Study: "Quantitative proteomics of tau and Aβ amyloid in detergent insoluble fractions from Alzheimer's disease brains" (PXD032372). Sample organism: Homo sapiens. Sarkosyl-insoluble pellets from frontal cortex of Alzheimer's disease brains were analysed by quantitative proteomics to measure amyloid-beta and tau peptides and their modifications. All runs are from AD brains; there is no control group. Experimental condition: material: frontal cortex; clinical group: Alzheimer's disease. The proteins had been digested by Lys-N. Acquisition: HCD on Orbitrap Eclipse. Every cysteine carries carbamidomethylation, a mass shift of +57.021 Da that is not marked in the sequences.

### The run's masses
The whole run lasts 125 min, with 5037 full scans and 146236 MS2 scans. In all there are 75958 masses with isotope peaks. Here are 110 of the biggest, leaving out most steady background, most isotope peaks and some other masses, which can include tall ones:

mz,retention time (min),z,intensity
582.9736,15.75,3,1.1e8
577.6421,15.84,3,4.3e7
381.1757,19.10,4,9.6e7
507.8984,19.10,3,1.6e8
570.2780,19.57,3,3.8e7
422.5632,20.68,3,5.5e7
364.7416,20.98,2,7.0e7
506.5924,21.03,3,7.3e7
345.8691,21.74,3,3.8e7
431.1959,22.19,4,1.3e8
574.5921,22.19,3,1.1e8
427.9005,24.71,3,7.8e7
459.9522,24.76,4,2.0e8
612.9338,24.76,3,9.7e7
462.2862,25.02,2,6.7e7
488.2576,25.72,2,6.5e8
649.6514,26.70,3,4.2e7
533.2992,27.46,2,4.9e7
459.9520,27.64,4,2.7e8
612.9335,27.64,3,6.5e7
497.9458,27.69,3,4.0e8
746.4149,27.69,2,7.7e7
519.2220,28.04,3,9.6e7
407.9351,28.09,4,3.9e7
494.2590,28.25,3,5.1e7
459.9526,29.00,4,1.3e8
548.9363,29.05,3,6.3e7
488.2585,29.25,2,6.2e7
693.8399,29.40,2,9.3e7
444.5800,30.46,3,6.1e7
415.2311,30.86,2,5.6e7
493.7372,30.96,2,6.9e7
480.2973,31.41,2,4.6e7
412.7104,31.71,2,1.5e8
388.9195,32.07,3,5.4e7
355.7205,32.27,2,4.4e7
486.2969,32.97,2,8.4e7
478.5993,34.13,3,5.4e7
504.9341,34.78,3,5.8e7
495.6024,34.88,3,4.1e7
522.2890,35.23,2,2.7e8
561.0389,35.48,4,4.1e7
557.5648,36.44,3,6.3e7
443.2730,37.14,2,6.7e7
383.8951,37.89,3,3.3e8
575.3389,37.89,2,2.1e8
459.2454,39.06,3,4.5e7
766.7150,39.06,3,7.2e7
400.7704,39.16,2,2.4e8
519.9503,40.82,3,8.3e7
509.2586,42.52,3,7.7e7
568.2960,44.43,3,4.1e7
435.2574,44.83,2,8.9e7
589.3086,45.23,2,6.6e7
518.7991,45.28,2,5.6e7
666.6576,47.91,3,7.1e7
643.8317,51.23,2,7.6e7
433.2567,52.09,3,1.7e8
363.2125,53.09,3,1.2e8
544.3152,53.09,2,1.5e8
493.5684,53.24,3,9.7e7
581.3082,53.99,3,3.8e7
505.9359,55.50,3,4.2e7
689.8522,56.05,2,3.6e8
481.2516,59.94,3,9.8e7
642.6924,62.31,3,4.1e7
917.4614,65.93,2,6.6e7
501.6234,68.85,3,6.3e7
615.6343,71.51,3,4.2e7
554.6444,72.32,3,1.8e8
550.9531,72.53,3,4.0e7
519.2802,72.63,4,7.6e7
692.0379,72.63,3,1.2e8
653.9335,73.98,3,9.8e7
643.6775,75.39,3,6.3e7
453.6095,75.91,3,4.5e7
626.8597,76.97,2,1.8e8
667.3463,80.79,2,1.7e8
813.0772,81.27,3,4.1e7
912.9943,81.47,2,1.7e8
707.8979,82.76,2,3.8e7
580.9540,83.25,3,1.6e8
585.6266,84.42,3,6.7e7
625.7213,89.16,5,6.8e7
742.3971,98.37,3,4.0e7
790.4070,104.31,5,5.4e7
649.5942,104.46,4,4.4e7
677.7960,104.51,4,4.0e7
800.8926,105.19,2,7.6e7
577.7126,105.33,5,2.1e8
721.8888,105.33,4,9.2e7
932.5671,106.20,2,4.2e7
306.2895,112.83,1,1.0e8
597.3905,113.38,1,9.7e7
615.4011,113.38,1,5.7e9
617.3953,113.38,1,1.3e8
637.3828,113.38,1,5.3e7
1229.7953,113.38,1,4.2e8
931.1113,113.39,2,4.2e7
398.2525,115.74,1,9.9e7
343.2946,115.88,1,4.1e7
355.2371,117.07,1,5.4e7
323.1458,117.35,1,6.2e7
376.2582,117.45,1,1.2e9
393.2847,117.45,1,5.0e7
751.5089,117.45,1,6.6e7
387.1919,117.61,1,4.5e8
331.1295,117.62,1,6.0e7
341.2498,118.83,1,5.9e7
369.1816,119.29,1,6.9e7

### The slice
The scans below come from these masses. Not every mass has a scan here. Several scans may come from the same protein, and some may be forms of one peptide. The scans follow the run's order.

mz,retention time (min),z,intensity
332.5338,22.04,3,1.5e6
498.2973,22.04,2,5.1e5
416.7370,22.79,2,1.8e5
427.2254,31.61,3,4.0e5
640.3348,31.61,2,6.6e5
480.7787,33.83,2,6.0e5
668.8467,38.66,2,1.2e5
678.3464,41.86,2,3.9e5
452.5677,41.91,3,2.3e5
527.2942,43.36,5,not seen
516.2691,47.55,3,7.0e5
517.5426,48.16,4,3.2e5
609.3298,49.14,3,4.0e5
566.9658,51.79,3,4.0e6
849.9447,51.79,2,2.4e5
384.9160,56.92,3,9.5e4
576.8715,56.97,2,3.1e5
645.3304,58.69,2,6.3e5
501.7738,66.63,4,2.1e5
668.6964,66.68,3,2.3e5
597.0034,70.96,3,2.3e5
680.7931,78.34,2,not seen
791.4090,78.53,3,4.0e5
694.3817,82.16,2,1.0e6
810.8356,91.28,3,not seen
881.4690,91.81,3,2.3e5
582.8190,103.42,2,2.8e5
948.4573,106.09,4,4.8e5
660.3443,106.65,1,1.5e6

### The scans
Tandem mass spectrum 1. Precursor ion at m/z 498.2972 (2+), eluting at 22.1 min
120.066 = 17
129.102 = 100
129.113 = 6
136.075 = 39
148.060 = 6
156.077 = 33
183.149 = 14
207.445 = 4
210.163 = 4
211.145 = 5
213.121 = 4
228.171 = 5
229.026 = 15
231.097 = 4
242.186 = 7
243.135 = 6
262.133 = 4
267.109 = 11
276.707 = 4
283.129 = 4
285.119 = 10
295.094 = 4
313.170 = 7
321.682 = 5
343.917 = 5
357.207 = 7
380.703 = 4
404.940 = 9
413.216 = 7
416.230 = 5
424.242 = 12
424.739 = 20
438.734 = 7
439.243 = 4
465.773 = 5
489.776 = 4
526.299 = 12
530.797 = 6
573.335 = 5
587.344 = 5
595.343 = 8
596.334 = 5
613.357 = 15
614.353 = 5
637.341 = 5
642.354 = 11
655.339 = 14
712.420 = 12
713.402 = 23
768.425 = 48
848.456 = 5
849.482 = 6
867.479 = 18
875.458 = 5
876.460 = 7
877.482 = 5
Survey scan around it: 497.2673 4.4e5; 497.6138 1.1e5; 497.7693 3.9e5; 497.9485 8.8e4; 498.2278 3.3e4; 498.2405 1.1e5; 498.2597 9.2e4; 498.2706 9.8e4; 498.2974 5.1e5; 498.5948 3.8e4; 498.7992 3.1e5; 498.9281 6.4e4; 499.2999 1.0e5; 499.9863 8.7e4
Interpreted peaks:
  156.077 y1
  285.119 y2
  413.216 y3
  526.299 y4
  655.339 y5
  768.425 y6
  228.171 b2
  267.109 y2-H2O
  849.482 y7-H2O
  210.163 b2-H2O
  211.145 b2-NH3
Candidate peptides: {"KVLELKEH": "very high, 99%"}
Source protein: Heterogeneous nuclear ribonucleoprotein D-like (HNRNPDL, O14979)

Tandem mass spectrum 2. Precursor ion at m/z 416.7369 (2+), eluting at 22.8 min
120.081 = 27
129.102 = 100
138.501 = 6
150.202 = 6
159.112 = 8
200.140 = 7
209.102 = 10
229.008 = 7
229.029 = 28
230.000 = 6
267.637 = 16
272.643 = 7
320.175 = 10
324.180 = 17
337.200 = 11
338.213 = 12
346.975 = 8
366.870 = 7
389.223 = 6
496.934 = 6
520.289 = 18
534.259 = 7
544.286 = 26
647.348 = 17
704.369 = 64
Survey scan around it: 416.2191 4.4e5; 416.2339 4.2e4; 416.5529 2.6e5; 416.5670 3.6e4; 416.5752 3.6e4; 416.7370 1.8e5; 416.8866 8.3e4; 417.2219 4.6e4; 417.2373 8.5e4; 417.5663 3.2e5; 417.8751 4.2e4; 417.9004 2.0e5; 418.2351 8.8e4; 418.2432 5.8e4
Interpreted peaks: nothing assigned
Candidate peptides: unknown

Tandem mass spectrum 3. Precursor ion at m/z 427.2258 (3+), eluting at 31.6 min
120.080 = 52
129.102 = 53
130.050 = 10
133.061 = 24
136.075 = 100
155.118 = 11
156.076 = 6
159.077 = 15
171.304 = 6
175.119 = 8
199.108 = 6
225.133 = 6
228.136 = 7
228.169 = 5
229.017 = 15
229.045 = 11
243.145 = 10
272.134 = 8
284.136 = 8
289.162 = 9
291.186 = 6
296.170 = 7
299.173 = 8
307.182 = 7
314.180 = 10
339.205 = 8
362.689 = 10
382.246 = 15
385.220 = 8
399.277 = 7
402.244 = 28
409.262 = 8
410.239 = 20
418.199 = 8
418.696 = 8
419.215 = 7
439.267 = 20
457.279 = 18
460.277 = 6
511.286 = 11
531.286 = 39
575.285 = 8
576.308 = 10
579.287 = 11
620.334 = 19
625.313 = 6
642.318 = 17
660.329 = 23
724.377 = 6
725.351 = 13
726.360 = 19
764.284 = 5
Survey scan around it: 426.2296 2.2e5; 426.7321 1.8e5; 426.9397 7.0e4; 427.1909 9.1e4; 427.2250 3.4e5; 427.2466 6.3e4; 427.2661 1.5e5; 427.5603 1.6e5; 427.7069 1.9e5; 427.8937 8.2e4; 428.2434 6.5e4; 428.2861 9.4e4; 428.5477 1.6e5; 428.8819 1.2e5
Interpreted peaks:
  133.061 y1
  289.162 y2
  402.244 y3
  531.286 y4
  660.329 y5
  243.145 b2
  457.279 b4
  620.334 b5
  272.134 y2-NH3
  385.220 y3-NH3
  642.318 y5-H2O
  225.133 b2-H2O
  339.205 b3-NH3
  439.267 b4-H2O
  136.075 imm. Y
Candidate peptides: {"KNITYEELRN": "very high, 99%"}
Source protein: OCIA domain-containing protein 1 (OCIAD1, Q9NX40)

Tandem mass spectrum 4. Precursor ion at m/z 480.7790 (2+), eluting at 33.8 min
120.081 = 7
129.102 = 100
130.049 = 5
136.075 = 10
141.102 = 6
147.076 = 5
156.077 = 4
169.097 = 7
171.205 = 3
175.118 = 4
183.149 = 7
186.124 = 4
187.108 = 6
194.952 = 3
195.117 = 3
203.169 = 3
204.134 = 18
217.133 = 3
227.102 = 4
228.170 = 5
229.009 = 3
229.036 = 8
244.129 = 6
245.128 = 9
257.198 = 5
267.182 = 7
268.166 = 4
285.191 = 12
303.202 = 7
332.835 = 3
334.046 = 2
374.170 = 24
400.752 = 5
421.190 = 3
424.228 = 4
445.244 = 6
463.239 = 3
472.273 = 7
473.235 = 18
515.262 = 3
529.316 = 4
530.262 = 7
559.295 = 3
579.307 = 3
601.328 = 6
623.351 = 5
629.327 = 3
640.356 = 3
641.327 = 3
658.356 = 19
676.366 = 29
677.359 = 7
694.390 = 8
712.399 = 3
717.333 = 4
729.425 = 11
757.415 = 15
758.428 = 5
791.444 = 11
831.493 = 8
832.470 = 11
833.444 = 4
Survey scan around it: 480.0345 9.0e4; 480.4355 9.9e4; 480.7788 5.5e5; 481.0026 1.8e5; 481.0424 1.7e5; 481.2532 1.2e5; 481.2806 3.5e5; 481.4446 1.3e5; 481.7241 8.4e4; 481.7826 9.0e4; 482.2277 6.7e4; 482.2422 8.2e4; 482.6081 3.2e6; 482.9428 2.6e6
Interpreted peaks:
  204.134 y2
  303.202 y3
  579.307 y5
  676.366 y6
  832.470 y8
  186.124 b2
  285.191 b3
  529.316 b5
  658.356 b6
  757.415 b7
  187.108 y2-NH3
  169.097 b2-NH3
  267.182 b3-H2O
  268.166 b3-NH3
  640.356 b6-H2O
  641.327 b6-NH3
  257.198 a3
  729.425 a7
  472.273 precursor-NH3++
  374.170 PFE internal
  120.081 imm. F
Candidate peptides: {"KGVPFEVKG": "very high, 99%"}
Source protein: Aminoacyl tRNA synthase complex-interacting multifunctional protein 1 (AIMP1, Q12904)

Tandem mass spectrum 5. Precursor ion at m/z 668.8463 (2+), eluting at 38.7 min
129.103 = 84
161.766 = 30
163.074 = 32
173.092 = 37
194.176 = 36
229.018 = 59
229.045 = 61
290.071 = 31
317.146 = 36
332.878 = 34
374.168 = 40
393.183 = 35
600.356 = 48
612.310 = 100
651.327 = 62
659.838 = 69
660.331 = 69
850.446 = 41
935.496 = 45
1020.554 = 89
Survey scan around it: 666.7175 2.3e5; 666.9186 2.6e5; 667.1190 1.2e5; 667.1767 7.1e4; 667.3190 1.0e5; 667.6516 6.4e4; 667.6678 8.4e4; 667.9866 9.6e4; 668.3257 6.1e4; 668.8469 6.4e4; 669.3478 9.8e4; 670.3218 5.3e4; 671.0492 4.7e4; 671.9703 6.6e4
Interpreted peaks:
  317.146 y3
  374.168 y4
  600.356 b5
  850.446 b7
  1020.554 b9
  659.838 precursor-H2O++
  660.331 precursor-NH3++
Candidate peptides: {"KRLSDYSIGPNS": "high, 90%"}
Source protein: Ubiquitin-like protein 4A (UBL4A, P11441)

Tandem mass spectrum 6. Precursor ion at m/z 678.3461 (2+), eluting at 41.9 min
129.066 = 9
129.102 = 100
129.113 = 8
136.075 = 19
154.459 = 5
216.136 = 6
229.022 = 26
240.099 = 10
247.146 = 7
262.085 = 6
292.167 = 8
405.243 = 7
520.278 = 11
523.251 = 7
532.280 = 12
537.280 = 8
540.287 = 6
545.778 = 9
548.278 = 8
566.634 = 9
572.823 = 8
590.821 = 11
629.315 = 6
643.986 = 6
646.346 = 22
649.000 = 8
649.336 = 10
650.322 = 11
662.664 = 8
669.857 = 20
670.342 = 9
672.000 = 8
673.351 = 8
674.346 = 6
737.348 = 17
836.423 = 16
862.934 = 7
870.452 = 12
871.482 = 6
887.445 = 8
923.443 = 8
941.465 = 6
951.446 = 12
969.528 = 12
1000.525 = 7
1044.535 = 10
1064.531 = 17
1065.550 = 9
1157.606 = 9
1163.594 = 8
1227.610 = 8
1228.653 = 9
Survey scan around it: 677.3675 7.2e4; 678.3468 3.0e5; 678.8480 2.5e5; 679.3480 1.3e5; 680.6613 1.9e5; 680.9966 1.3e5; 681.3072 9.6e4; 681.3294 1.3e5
Interpreted peaks:
  650.322 y5
  737.348 y6
  836.423 y7
  951.446 y8
  1064.531 y9
  1227.610 y10
  292.167 b2
  405.243 b3
  520.278 b4
  548.278 b9++
  673.351 y6-CH4SO
  887.445 y8-CH4SO
  1163.594 y10-CH4SO
  646.346 precursor-CH4SO++
  136.075 imm. Y
Candidate peptides: {"KYLDVSKNM[+15.9949]LE": "very high, 99%"}
Source protein: Oligodendrocyte-myelin glycoprotein (OMG, P23515)

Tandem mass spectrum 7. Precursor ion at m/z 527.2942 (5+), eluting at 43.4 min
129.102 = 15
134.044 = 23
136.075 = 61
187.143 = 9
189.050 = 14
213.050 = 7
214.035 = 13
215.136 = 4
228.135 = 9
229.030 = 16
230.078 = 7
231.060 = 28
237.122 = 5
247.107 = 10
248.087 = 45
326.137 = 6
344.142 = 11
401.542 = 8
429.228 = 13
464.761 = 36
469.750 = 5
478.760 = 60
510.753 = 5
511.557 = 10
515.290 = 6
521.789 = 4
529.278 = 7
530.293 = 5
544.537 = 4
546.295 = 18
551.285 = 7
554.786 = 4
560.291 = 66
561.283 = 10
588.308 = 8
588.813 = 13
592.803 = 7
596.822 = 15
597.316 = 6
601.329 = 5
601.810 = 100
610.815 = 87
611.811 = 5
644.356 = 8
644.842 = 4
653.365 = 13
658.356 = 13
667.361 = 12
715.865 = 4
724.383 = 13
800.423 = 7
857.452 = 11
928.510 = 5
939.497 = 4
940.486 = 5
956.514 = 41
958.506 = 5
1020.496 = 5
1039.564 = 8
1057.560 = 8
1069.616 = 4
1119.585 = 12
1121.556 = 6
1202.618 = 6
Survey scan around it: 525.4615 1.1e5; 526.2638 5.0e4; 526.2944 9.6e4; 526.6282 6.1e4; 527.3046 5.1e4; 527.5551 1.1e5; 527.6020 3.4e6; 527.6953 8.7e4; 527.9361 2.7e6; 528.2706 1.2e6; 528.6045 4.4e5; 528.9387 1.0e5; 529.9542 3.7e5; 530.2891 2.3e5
Interpreted peaks: nothing assigned
Candidate peptides: unknown

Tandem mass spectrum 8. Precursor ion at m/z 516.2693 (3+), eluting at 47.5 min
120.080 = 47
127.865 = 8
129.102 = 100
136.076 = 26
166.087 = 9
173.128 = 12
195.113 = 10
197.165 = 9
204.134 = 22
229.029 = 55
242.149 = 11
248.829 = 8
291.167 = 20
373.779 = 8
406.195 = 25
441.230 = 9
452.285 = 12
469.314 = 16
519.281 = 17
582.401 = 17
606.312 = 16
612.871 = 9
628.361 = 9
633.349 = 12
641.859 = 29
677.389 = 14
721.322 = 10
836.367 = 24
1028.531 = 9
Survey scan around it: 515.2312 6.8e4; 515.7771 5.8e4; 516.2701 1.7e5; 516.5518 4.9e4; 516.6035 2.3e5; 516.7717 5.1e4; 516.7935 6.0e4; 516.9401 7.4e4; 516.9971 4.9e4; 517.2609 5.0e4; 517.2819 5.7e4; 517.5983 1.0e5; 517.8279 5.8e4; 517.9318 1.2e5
Interpreted peaks:
  204.134 y2
  291.167 y3
  406.195 y4
  519.281 y5
  606.312 y6
  836.367 y8
  469.314 b4
  582.401 b5
  1028.531 b9
  452.285 b4-NH3
Candidate peptides: {"KVLQLEDDSLDSKG": "very high, 99%"}
Source protein: WD repeat-containing protein 44 (WDR44, Q5JSH3)

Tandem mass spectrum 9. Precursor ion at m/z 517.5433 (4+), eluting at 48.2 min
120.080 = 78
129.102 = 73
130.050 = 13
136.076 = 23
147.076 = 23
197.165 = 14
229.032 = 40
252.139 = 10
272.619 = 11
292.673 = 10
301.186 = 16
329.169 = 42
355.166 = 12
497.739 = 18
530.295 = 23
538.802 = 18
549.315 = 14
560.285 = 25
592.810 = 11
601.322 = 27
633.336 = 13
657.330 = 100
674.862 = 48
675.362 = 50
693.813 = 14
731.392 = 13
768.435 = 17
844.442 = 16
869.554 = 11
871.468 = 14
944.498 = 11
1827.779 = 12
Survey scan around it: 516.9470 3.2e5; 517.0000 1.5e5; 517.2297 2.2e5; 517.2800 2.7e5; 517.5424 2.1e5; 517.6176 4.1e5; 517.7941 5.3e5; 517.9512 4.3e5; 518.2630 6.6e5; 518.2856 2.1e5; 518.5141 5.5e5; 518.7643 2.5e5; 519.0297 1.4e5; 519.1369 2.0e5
Interpreted peaks:
  560.285 y5
  657.330 y6
  329.169 y6++
  871.468 y8
  869.554 b8
  549.315 b10++
Candidate peptides: {"KLKSELVANNVTLPAGEQR": "high, 90%"}
Source protein: Lamina-associated polypeptide 2, isoforms beta/gamma (TMPO, P42167)

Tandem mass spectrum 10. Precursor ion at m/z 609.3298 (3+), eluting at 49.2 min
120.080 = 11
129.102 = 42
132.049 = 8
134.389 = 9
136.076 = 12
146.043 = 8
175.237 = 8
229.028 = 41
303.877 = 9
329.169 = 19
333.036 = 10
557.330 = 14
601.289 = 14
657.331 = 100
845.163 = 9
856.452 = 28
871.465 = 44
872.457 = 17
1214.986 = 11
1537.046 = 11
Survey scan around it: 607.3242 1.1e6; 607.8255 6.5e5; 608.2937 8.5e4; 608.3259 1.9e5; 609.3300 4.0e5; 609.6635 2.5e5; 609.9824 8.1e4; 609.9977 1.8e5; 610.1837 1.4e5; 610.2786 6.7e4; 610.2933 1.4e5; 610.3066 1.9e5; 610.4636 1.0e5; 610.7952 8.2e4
Compared with scan 9, the neutral mass is about 241.18 Da lighter. Shared peaks include scan 9's y6, y6++ and y8.
Interpreted peaks:
  657.331 y6
  329.169 y6++
  871.465 y8
  557.330 b5
  856.452 b8
Candidate peptides: {"KSELVANNVTLPAGEQR": "high, 90%"}
Source protein: Lamina-associated polypeptide 2, isoforms beta/gamma (TMPO, P42167)

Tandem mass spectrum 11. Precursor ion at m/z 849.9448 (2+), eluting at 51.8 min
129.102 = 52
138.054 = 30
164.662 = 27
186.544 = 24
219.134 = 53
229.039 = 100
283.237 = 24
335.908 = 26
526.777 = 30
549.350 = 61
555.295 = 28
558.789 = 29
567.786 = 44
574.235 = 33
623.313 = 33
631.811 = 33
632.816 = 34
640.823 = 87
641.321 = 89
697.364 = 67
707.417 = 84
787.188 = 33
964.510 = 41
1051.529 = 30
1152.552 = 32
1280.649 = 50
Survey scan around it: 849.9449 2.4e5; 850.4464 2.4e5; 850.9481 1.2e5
Interpreted peaks:
  219.134 y2
  549.350 b5
  707.417 b7
  964.510 b9
  1051.529 b10
  1280.649 b12
  640.823 b12++
  697.364 b13++
  567.786 b11-H2O++
  631.811 b12-H2O++
  641.321 b12++ M+1
Candidate peptides: {"KAHVIGTPCSTQISSL": "high, 90%"}
Source protein: Oligodendrocyte-myelin glycoprotein (OMG, P23515)

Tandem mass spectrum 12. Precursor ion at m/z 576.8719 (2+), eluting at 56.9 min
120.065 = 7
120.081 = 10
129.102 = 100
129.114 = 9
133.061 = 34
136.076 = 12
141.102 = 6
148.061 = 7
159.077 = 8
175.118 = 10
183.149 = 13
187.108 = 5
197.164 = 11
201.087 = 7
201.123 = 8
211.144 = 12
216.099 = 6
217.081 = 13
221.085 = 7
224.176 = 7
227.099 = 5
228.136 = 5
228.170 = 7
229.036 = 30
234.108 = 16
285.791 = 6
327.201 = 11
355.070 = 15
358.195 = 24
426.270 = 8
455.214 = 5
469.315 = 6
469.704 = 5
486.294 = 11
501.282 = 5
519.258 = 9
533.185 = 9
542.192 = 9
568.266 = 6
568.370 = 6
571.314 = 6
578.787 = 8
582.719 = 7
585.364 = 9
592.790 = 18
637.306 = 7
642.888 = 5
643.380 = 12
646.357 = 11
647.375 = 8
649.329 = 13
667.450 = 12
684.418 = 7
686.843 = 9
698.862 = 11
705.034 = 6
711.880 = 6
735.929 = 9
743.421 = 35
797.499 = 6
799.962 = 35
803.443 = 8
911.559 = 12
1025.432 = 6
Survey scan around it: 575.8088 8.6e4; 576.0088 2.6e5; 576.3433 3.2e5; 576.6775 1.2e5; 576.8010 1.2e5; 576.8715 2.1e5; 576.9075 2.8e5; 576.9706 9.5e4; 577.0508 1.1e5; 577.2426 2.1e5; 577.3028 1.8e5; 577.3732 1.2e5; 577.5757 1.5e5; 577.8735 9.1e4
Interpreted peaks:
  148.061 y1
  358.195 y3
  486.294 y4
  585.364 y5
  684.418 y6
  797.499 y7
  911.559 y8
  469.315 b4
  667.450 b6
  224.176 b2-H2O
Candidate peptides: {"KLNLVVKPLE": "high, 90%"}
Source protein: Ubiquitin-like protein 4A (UBL4A, P11441)

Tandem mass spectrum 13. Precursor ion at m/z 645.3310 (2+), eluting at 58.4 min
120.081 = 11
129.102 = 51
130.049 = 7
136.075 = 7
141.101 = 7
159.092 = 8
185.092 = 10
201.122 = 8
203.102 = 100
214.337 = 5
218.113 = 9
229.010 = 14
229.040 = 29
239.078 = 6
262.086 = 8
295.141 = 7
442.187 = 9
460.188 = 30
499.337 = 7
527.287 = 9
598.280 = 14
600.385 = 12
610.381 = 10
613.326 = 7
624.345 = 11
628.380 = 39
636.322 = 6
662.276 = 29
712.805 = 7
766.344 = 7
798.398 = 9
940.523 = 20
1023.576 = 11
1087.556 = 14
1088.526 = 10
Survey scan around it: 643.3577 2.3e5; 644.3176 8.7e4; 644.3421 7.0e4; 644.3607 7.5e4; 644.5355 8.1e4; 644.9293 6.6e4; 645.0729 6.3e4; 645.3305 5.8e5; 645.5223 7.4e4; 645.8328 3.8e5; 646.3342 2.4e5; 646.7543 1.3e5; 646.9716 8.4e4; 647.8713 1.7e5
Interpreted peaks:
  203.102 y2
  662.276 y6
  628.380 b5
  940.523 b8
  1087.556 b9
  185.092 y2-H2O
  598.280 y6-CH4SO
  798.398 y8-CH4SO
  600.385 a5
  636.322 precursor-H2O++
  201.122 TV internal
  262.086 NM[+15.9949] internal
  460.188 PTNM[+15.9949] internal
  159.092 imm. W
Candidate peptides: {"KLWTVPTNM[+15.9949]PS": "high, 90%"}
Source protein: Oligodendrocyte-myelin glycoprotein (OMG, P23515)

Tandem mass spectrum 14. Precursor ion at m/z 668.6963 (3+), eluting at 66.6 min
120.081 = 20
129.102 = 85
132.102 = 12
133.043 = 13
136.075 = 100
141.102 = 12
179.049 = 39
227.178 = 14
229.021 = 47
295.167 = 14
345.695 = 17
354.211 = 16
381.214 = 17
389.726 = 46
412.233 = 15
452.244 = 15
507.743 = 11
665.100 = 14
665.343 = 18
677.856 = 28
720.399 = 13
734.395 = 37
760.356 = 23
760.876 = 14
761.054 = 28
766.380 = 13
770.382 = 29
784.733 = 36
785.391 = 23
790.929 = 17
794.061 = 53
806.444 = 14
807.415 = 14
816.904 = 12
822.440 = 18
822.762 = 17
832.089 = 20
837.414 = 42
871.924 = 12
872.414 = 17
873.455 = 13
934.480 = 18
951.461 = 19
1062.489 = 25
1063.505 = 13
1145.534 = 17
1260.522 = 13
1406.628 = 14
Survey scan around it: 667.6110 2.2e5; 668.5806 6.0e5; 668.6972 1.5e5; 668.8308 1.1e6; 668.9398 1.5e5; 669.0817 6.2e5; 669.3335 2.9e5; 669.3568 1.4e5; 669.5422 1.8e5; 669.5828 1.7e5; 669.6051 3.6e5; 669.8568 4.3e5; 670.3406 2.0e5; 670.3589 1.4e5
Interpreted peaks:
  132.102 y1
  295.167 y2
  677.856 b12++
  734.395 b13++
  790.929 b14++
  136.075 imm. Y
Candidate peptides: {"KRLEQKGAEADQIIEYL": "high, 90%"}
Source protein: Aminoacyl tRNA synthase complex-interacting multifunctional protein 1 (AIMP1, Q12904)

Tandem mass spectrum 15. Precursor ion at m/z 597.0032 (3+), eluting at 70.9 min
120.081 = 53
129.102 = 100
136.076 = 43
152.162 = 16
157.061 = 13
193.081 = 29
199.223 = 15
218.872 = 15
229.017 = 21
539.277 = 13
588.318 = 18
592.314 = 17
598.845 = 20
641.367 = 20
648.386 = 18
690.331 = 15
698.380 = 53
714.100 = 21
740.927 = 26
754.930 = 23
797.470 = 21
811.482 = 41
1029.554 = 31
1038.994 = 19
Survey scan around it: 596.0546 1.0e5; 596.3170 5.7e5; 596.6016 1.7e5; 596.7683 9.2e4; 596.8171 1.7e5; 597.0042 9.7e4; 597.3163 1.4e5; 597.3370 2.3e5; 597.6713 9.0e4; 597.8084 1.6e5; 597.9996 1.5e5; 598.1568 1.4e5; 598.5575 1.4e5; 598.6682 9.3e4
Interpreted peaks:
  193.081 y2
  811.482 b7
  598.845 b10++
  648.386 b11++
Candidate peptides: {"KIIVDELKQEVISTSS": "high, 90%"}
Source protein: Small ribosomal subunit protein RACK1 (RACK1, P63244)

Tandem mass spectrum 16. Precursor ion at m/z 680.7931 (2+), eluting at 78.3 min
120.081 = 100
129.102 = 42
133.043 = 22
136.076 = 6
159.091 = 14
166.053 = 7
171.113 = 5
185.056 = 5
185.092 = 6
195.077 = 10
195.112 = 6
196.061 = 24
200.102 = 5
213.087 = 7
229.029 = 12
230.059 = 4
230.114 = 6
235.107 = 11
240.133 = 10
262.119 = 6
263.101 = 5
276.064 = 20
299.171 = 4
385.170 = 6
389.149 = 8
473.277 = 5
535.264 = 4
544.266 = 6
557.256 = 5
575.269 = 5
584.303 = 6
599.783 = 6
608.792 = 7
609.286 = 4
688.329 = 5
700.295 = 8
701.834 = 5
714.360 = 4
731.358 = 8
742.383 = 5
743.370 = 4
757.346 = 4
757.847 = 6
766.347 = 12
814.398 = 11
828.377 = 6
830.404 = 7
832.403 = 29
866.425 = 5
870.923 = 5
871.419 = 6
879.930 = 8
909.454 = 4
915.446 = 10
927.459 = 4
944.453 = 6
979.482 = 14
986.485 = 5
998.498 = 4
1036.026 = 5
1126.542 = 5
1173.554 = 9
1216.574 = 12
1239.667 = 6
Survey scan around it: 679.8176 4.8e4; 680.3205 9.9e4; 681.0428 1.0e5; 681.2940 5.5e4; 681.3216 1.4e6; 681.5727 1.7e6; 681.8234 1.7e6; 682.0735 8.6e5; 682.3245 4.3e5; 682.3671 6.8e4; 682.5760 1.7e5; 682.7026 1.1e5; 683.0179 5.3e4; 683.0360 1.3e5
Interpreted peaks: nothing assigned
Candidate peptides: not identified

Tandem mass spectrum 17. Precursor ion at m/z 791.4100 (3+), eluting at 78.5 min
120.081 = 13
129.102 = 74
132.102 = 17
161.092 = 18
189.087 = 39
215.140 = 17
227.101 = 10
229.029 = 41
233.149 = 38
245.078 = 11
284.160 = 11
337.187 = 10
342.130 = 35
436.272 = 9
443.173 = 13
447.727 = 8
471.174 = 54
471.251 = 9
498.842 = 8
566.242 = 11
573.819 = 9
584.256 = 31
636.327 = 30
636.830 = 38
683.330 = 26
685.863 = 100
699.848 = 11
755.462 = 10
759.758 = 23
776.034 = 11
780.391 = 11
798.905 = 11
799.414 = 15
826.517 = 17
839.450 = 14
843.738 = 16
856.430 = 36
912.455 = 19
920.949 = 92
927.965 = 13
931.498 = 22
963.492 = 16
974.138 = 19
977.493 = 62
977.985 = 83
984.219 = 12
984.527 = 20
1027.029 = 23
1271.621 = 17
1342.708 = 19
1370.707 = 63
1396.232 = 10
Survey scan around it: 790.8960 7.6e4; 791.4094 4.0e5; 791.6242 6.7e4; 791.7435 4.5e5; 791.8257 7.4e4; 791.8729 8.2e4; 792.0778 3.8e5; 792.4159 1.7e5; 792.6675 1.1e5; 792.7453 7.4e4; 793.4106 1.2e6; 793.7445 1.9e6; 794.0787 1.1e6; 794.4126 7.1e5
Interpreted peaks:
  132.102 y1
  233.149 y2
  1342.708 y12
  636.327 b11++
  1370.707 b12
  685.863 b12++
  798.905 b14++
  856.430 b15++
  920.949 b16++
  977.493 b17++
  1027.029 b18++
  215.140 y2-H2O
  342.130 PED internal
  471.174 PEDE internal
  584.256 PEDEL internal
  636.830 b11++ M+1
  799.414 b14++ M+1
Candidate peptides: {"KALQGRECSLQVPEDELVSTL": "very high, 99%"}
Source protein: Ubiquitin-like protein 4A (UBL4A, P11441)

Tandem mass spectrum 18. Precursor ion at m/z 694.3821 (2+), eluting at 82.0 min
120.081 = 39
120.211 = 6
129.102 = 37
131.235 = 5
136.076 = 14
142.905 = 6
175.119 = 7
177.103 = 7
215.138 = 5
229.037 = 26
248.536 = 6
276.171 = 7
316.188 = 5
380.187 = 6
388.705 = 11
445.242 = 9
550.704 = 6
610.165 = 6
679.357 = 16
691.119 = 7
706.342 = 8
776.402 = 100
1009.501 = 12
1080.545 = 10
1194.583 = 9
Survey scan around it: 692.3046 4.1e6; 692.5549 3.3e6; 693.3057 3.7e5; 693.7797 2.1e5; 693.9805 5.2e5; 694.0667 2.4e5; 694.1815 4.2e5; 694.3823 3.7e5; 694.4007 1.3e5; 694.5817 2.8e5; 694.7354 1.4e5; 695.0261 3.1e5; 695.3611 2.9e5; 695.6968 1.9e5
Interpreted peaks: nothing assigned
Candidate peptides: unidentified

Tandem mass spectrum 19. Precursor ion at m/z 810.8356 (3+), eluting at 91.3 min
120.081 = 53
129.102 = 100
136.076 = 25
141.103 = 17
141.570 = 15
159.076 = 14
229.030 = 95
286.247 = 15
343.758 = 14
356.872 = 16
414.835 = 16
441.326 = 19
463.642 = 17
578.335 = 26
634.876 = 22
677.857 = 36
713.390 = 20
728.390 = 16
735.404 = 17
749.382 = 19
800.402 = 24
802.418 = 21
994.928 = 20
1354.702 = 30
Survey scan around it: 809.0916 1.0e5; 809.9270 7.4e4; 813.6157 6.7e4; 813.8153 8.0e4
Interpreted peaks: nothing assigned
Candidate peptides: no reliable match

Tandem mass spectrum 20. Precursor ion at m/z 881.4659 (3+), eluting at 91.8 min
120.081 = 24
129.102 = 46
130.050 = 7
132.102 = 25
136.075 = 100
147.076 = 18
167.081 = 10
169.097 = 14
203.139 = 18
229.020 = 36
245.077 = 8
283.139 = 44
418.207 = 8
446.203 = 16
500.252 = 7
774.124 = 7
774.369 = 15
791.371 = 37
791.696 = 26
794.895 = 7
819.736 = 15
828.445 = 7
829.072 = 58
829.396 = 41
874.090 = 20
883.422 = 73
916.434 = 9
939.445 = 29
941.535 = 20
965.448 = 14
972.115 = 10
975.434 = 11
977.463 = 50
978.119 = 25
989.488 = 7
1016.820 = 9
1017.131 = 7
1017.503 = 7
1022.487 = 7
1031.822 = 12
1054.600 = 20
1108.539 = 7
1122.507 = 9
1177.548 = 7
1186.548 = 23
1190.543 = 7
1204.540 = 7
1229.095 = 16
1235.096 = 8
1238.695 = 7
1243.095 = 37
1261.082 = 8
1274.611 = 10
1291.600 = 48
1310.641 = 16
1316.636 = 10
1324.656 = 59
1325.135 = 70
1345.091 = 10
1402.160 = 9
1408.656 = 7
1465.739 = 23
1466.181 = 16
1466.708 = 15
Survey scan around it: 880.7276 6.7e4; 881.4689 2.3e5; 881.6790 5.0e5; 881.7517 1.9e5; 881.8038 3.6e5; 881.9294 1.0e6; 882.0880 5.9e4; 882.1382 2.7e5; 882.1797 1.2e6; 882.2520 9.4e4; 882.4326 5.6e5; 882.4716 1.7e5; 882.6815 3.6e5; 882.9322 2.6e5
Interpreted peaks:
  147.076 y1
  1291.600 y12
  794.895 y15++
  828.445 b8
  941.535 b9
  1054.600 b10
  1238.695 b12
  130.050 y1-NH3
  916.434 y8-NH3
  1177.548 y11-NH3
Candidate peptides: {"KLIGSVDDLLPSLPSSSRTEIEGTQ": "high, 90%"}
Source protein: Protein-tyrosine kinase 2-beta (PTK2B, Q14289)

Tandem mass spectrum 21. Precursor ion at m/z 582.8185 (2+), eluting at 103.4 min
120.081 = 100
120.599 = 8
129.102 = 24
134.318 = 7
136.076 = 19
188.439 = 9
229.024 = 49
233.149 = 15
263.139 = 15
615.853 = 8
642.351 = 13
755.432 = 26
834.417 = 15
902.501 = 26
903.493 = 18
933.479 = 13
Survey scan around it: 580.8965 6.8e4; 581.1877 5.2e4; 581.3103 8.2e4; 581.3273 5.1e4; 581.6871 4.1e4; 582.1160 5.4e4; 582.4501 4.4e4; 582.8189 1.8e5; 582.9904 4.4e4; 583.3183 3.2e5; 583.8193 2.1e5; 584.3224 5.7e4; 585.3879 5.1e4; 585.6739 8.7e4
Interpreted peaks:
  263.139 y2
  642.351 b6
  755.432 b7
  902.501 b8
  120.081 imm. F
Candidate peptides: {"KEVGLDLFFP": "high, 90%"}
Source protein: Protein-tyrosine kinase 2-beta (PTK2B, Q14289)

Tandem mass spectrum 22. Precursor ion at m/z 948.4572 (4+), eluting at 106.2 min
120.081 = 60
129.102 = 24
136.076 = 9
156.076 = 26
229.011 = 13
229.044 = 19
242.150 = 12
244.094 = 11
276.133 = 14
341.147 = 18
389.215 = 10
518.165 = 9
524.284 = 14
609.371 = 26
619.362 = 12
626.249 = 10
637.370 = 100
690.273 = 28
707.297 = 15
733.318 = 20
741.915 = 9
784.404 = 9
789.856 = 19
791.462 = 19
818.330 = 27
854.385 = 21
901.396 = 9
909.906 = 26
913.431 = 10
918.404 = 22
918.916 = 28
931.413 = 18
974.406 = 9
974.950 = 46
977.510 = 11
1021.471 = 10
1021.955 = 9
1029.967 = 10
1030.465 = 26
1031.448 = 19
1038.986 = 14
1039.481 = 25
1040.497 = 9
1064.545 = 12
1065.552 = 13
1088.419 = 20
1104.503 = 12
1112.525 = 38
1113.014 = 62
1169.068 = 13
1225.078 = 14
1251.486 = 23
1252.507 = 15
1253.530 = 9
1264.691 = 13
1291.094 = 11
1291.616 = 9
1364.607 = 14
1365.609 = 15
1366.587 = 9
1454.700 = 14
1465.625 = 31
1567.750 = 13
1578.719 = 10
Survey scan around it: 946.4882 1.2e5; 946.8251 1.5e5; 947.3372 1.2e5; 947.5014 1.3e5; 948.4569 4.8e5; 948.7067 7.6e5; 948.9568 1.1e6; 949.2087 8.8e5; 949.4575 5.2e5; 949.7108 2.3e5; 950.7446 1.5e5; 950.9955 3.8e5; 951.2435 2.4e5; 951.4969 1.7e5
Interpreted peaks:
  156.076 y1
  518.165 y4
  974.406 y7
  1088.419 y8
  1251.486 y9
  626.249 y9++
  1364.607 y10
  1465.625 y11
  733.318 y11++
  1578.719 y12
  789.856 y12++
  854.385 y13++
  918.404 y14++
  974.950 y15++
  1038.986 y16++
  1112.525 y17++
  1169.068 y18++
  524.284 b4
  637.370 b5
  977.510 b8
  1064.545 b9
  1454.700 b12
  1567.750 b13
  784.404 b13++
  909.906 y14-NH3++
  1029.967 y16-H2O++
  1030.465 y16-NH3++
  619.362 b5-H2O
  913.431 b15-NH3++
  609.371 a5
  242.150 QL internal
  244.094 DQ internal
  276.133 FQ internal
  341.147 PDQ internal
  389.215 QLF internal
  690.273 PDQSFD internal
  120.081 imm. F
  136.076 imm. Y
  1039.481 y16++ M+1
  1065.552 b9 M+1
  1365.609 y10 M+1
Candidate peptides: {"KFTFIPDQSFDQLFQLQEITLYNNRWSCDH": "very high, 99%"}
Source protein: Oligodendrocyte-myelin glycoprotein (OMG, P23515)

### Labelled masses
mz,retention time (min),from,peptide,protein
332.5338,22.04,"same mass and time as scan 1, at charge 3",KVLELKEH,HNRNPDL
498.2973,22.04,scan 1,KVLELKEH,HNRNPDL
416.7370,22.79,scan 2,unknown,-
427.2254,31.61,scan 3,KNITYEELRN,OCIAD1
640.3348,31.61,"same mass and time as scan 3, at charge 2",KNITYEELRN,OCIAD1
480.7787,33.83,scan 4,KGVPFEVKG,AIMP1
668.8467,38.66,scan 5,KRLSDYSIGPNS,UBL4A
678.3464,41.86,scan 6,KYLDVSKNM[+15.9949]LE,OMG
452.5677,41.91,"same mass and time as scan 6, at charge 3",KYLDVSKNM[+15.9949]LE,OMG
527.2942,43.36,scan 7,unknown,-
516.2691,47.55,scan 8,KVLQLEDDSLDSKG,WDR44
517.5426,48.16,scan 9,KLKSELVANNVTLPAGEQR,TMPO
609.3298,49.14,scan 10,KSELVANNVTLPAGEQR,TMPO
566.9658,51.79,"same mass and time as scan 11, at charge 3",KAHVIGTPCSTQISSL,OMG
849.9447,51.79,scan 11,KAHVIGTPCSTQISSL,OMG
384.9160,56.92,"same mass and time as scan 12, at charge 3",KLNLVVKPLE,UBL4A
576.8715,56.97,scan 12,KLNLVVKPLE,UBL4A
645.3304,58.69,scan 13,KLWTVPTNM[+15.9949]PS,OMG
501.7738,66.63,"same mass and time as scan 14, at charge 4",KRLEQKGAEADQIIEYL,AIMP1
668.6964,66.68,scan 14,KRLEQKGAEADQIIEYL,AIMP1
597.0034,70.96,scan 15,KIIVDELKQEVISTSS,RACK1
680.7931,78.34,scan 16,unknown,-
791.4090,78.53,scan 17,KALQGRECSLQVPEDELVSTL,UBL4A
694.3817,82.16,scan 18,unknown,-
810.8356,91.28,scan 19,unknown,-
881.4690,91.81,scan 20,KLIGSVDDLLPSLPSSSRTEIEGTQ,PTK2B
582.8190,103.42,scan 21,KEVGLDLFFP,PTK2B
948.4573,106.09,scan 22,KFTFIPDQSFDQLFQLQEITLYNNRWSCDH,OMG
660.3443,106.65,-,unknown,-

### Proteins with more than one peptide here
- Scans 4 and 14: 2 peptides of Aminoacyl tRNA synthase complex-interacting multifunctional protein 1 (AIMP1, Q12904). These scans cover residues 9-25 and 289-297 of its 312 residues.
- Scans 5, 12 and 17: 3 peptides of Ubiquitin-like protein 4A (UBL4A, P11441). These scans cover residues 6-26 and 54-75 of its 157 residues.
- Scans 6, 11, 13 and 22: 4 peptides of Oligodendrocyte-myelin glycoprotein (OMG, P23515). These scans cover residues 126-136, 157-167, 202-231 and 246-261 of its 440 residues.
- Scans 9 and 10: 2 peptides of Lamina-associated polypeptide 2, isoforms beta/gamma (TMPO, P42167). These scans cover residues 15-33 of its 454 residues.
- Scans 20 and 21: 2 peptides of Protein-tyrosine kinase 2-beta (PTK2B, Q14289). These scans cover residues 206-215 and 919-943 of its 1009 residues.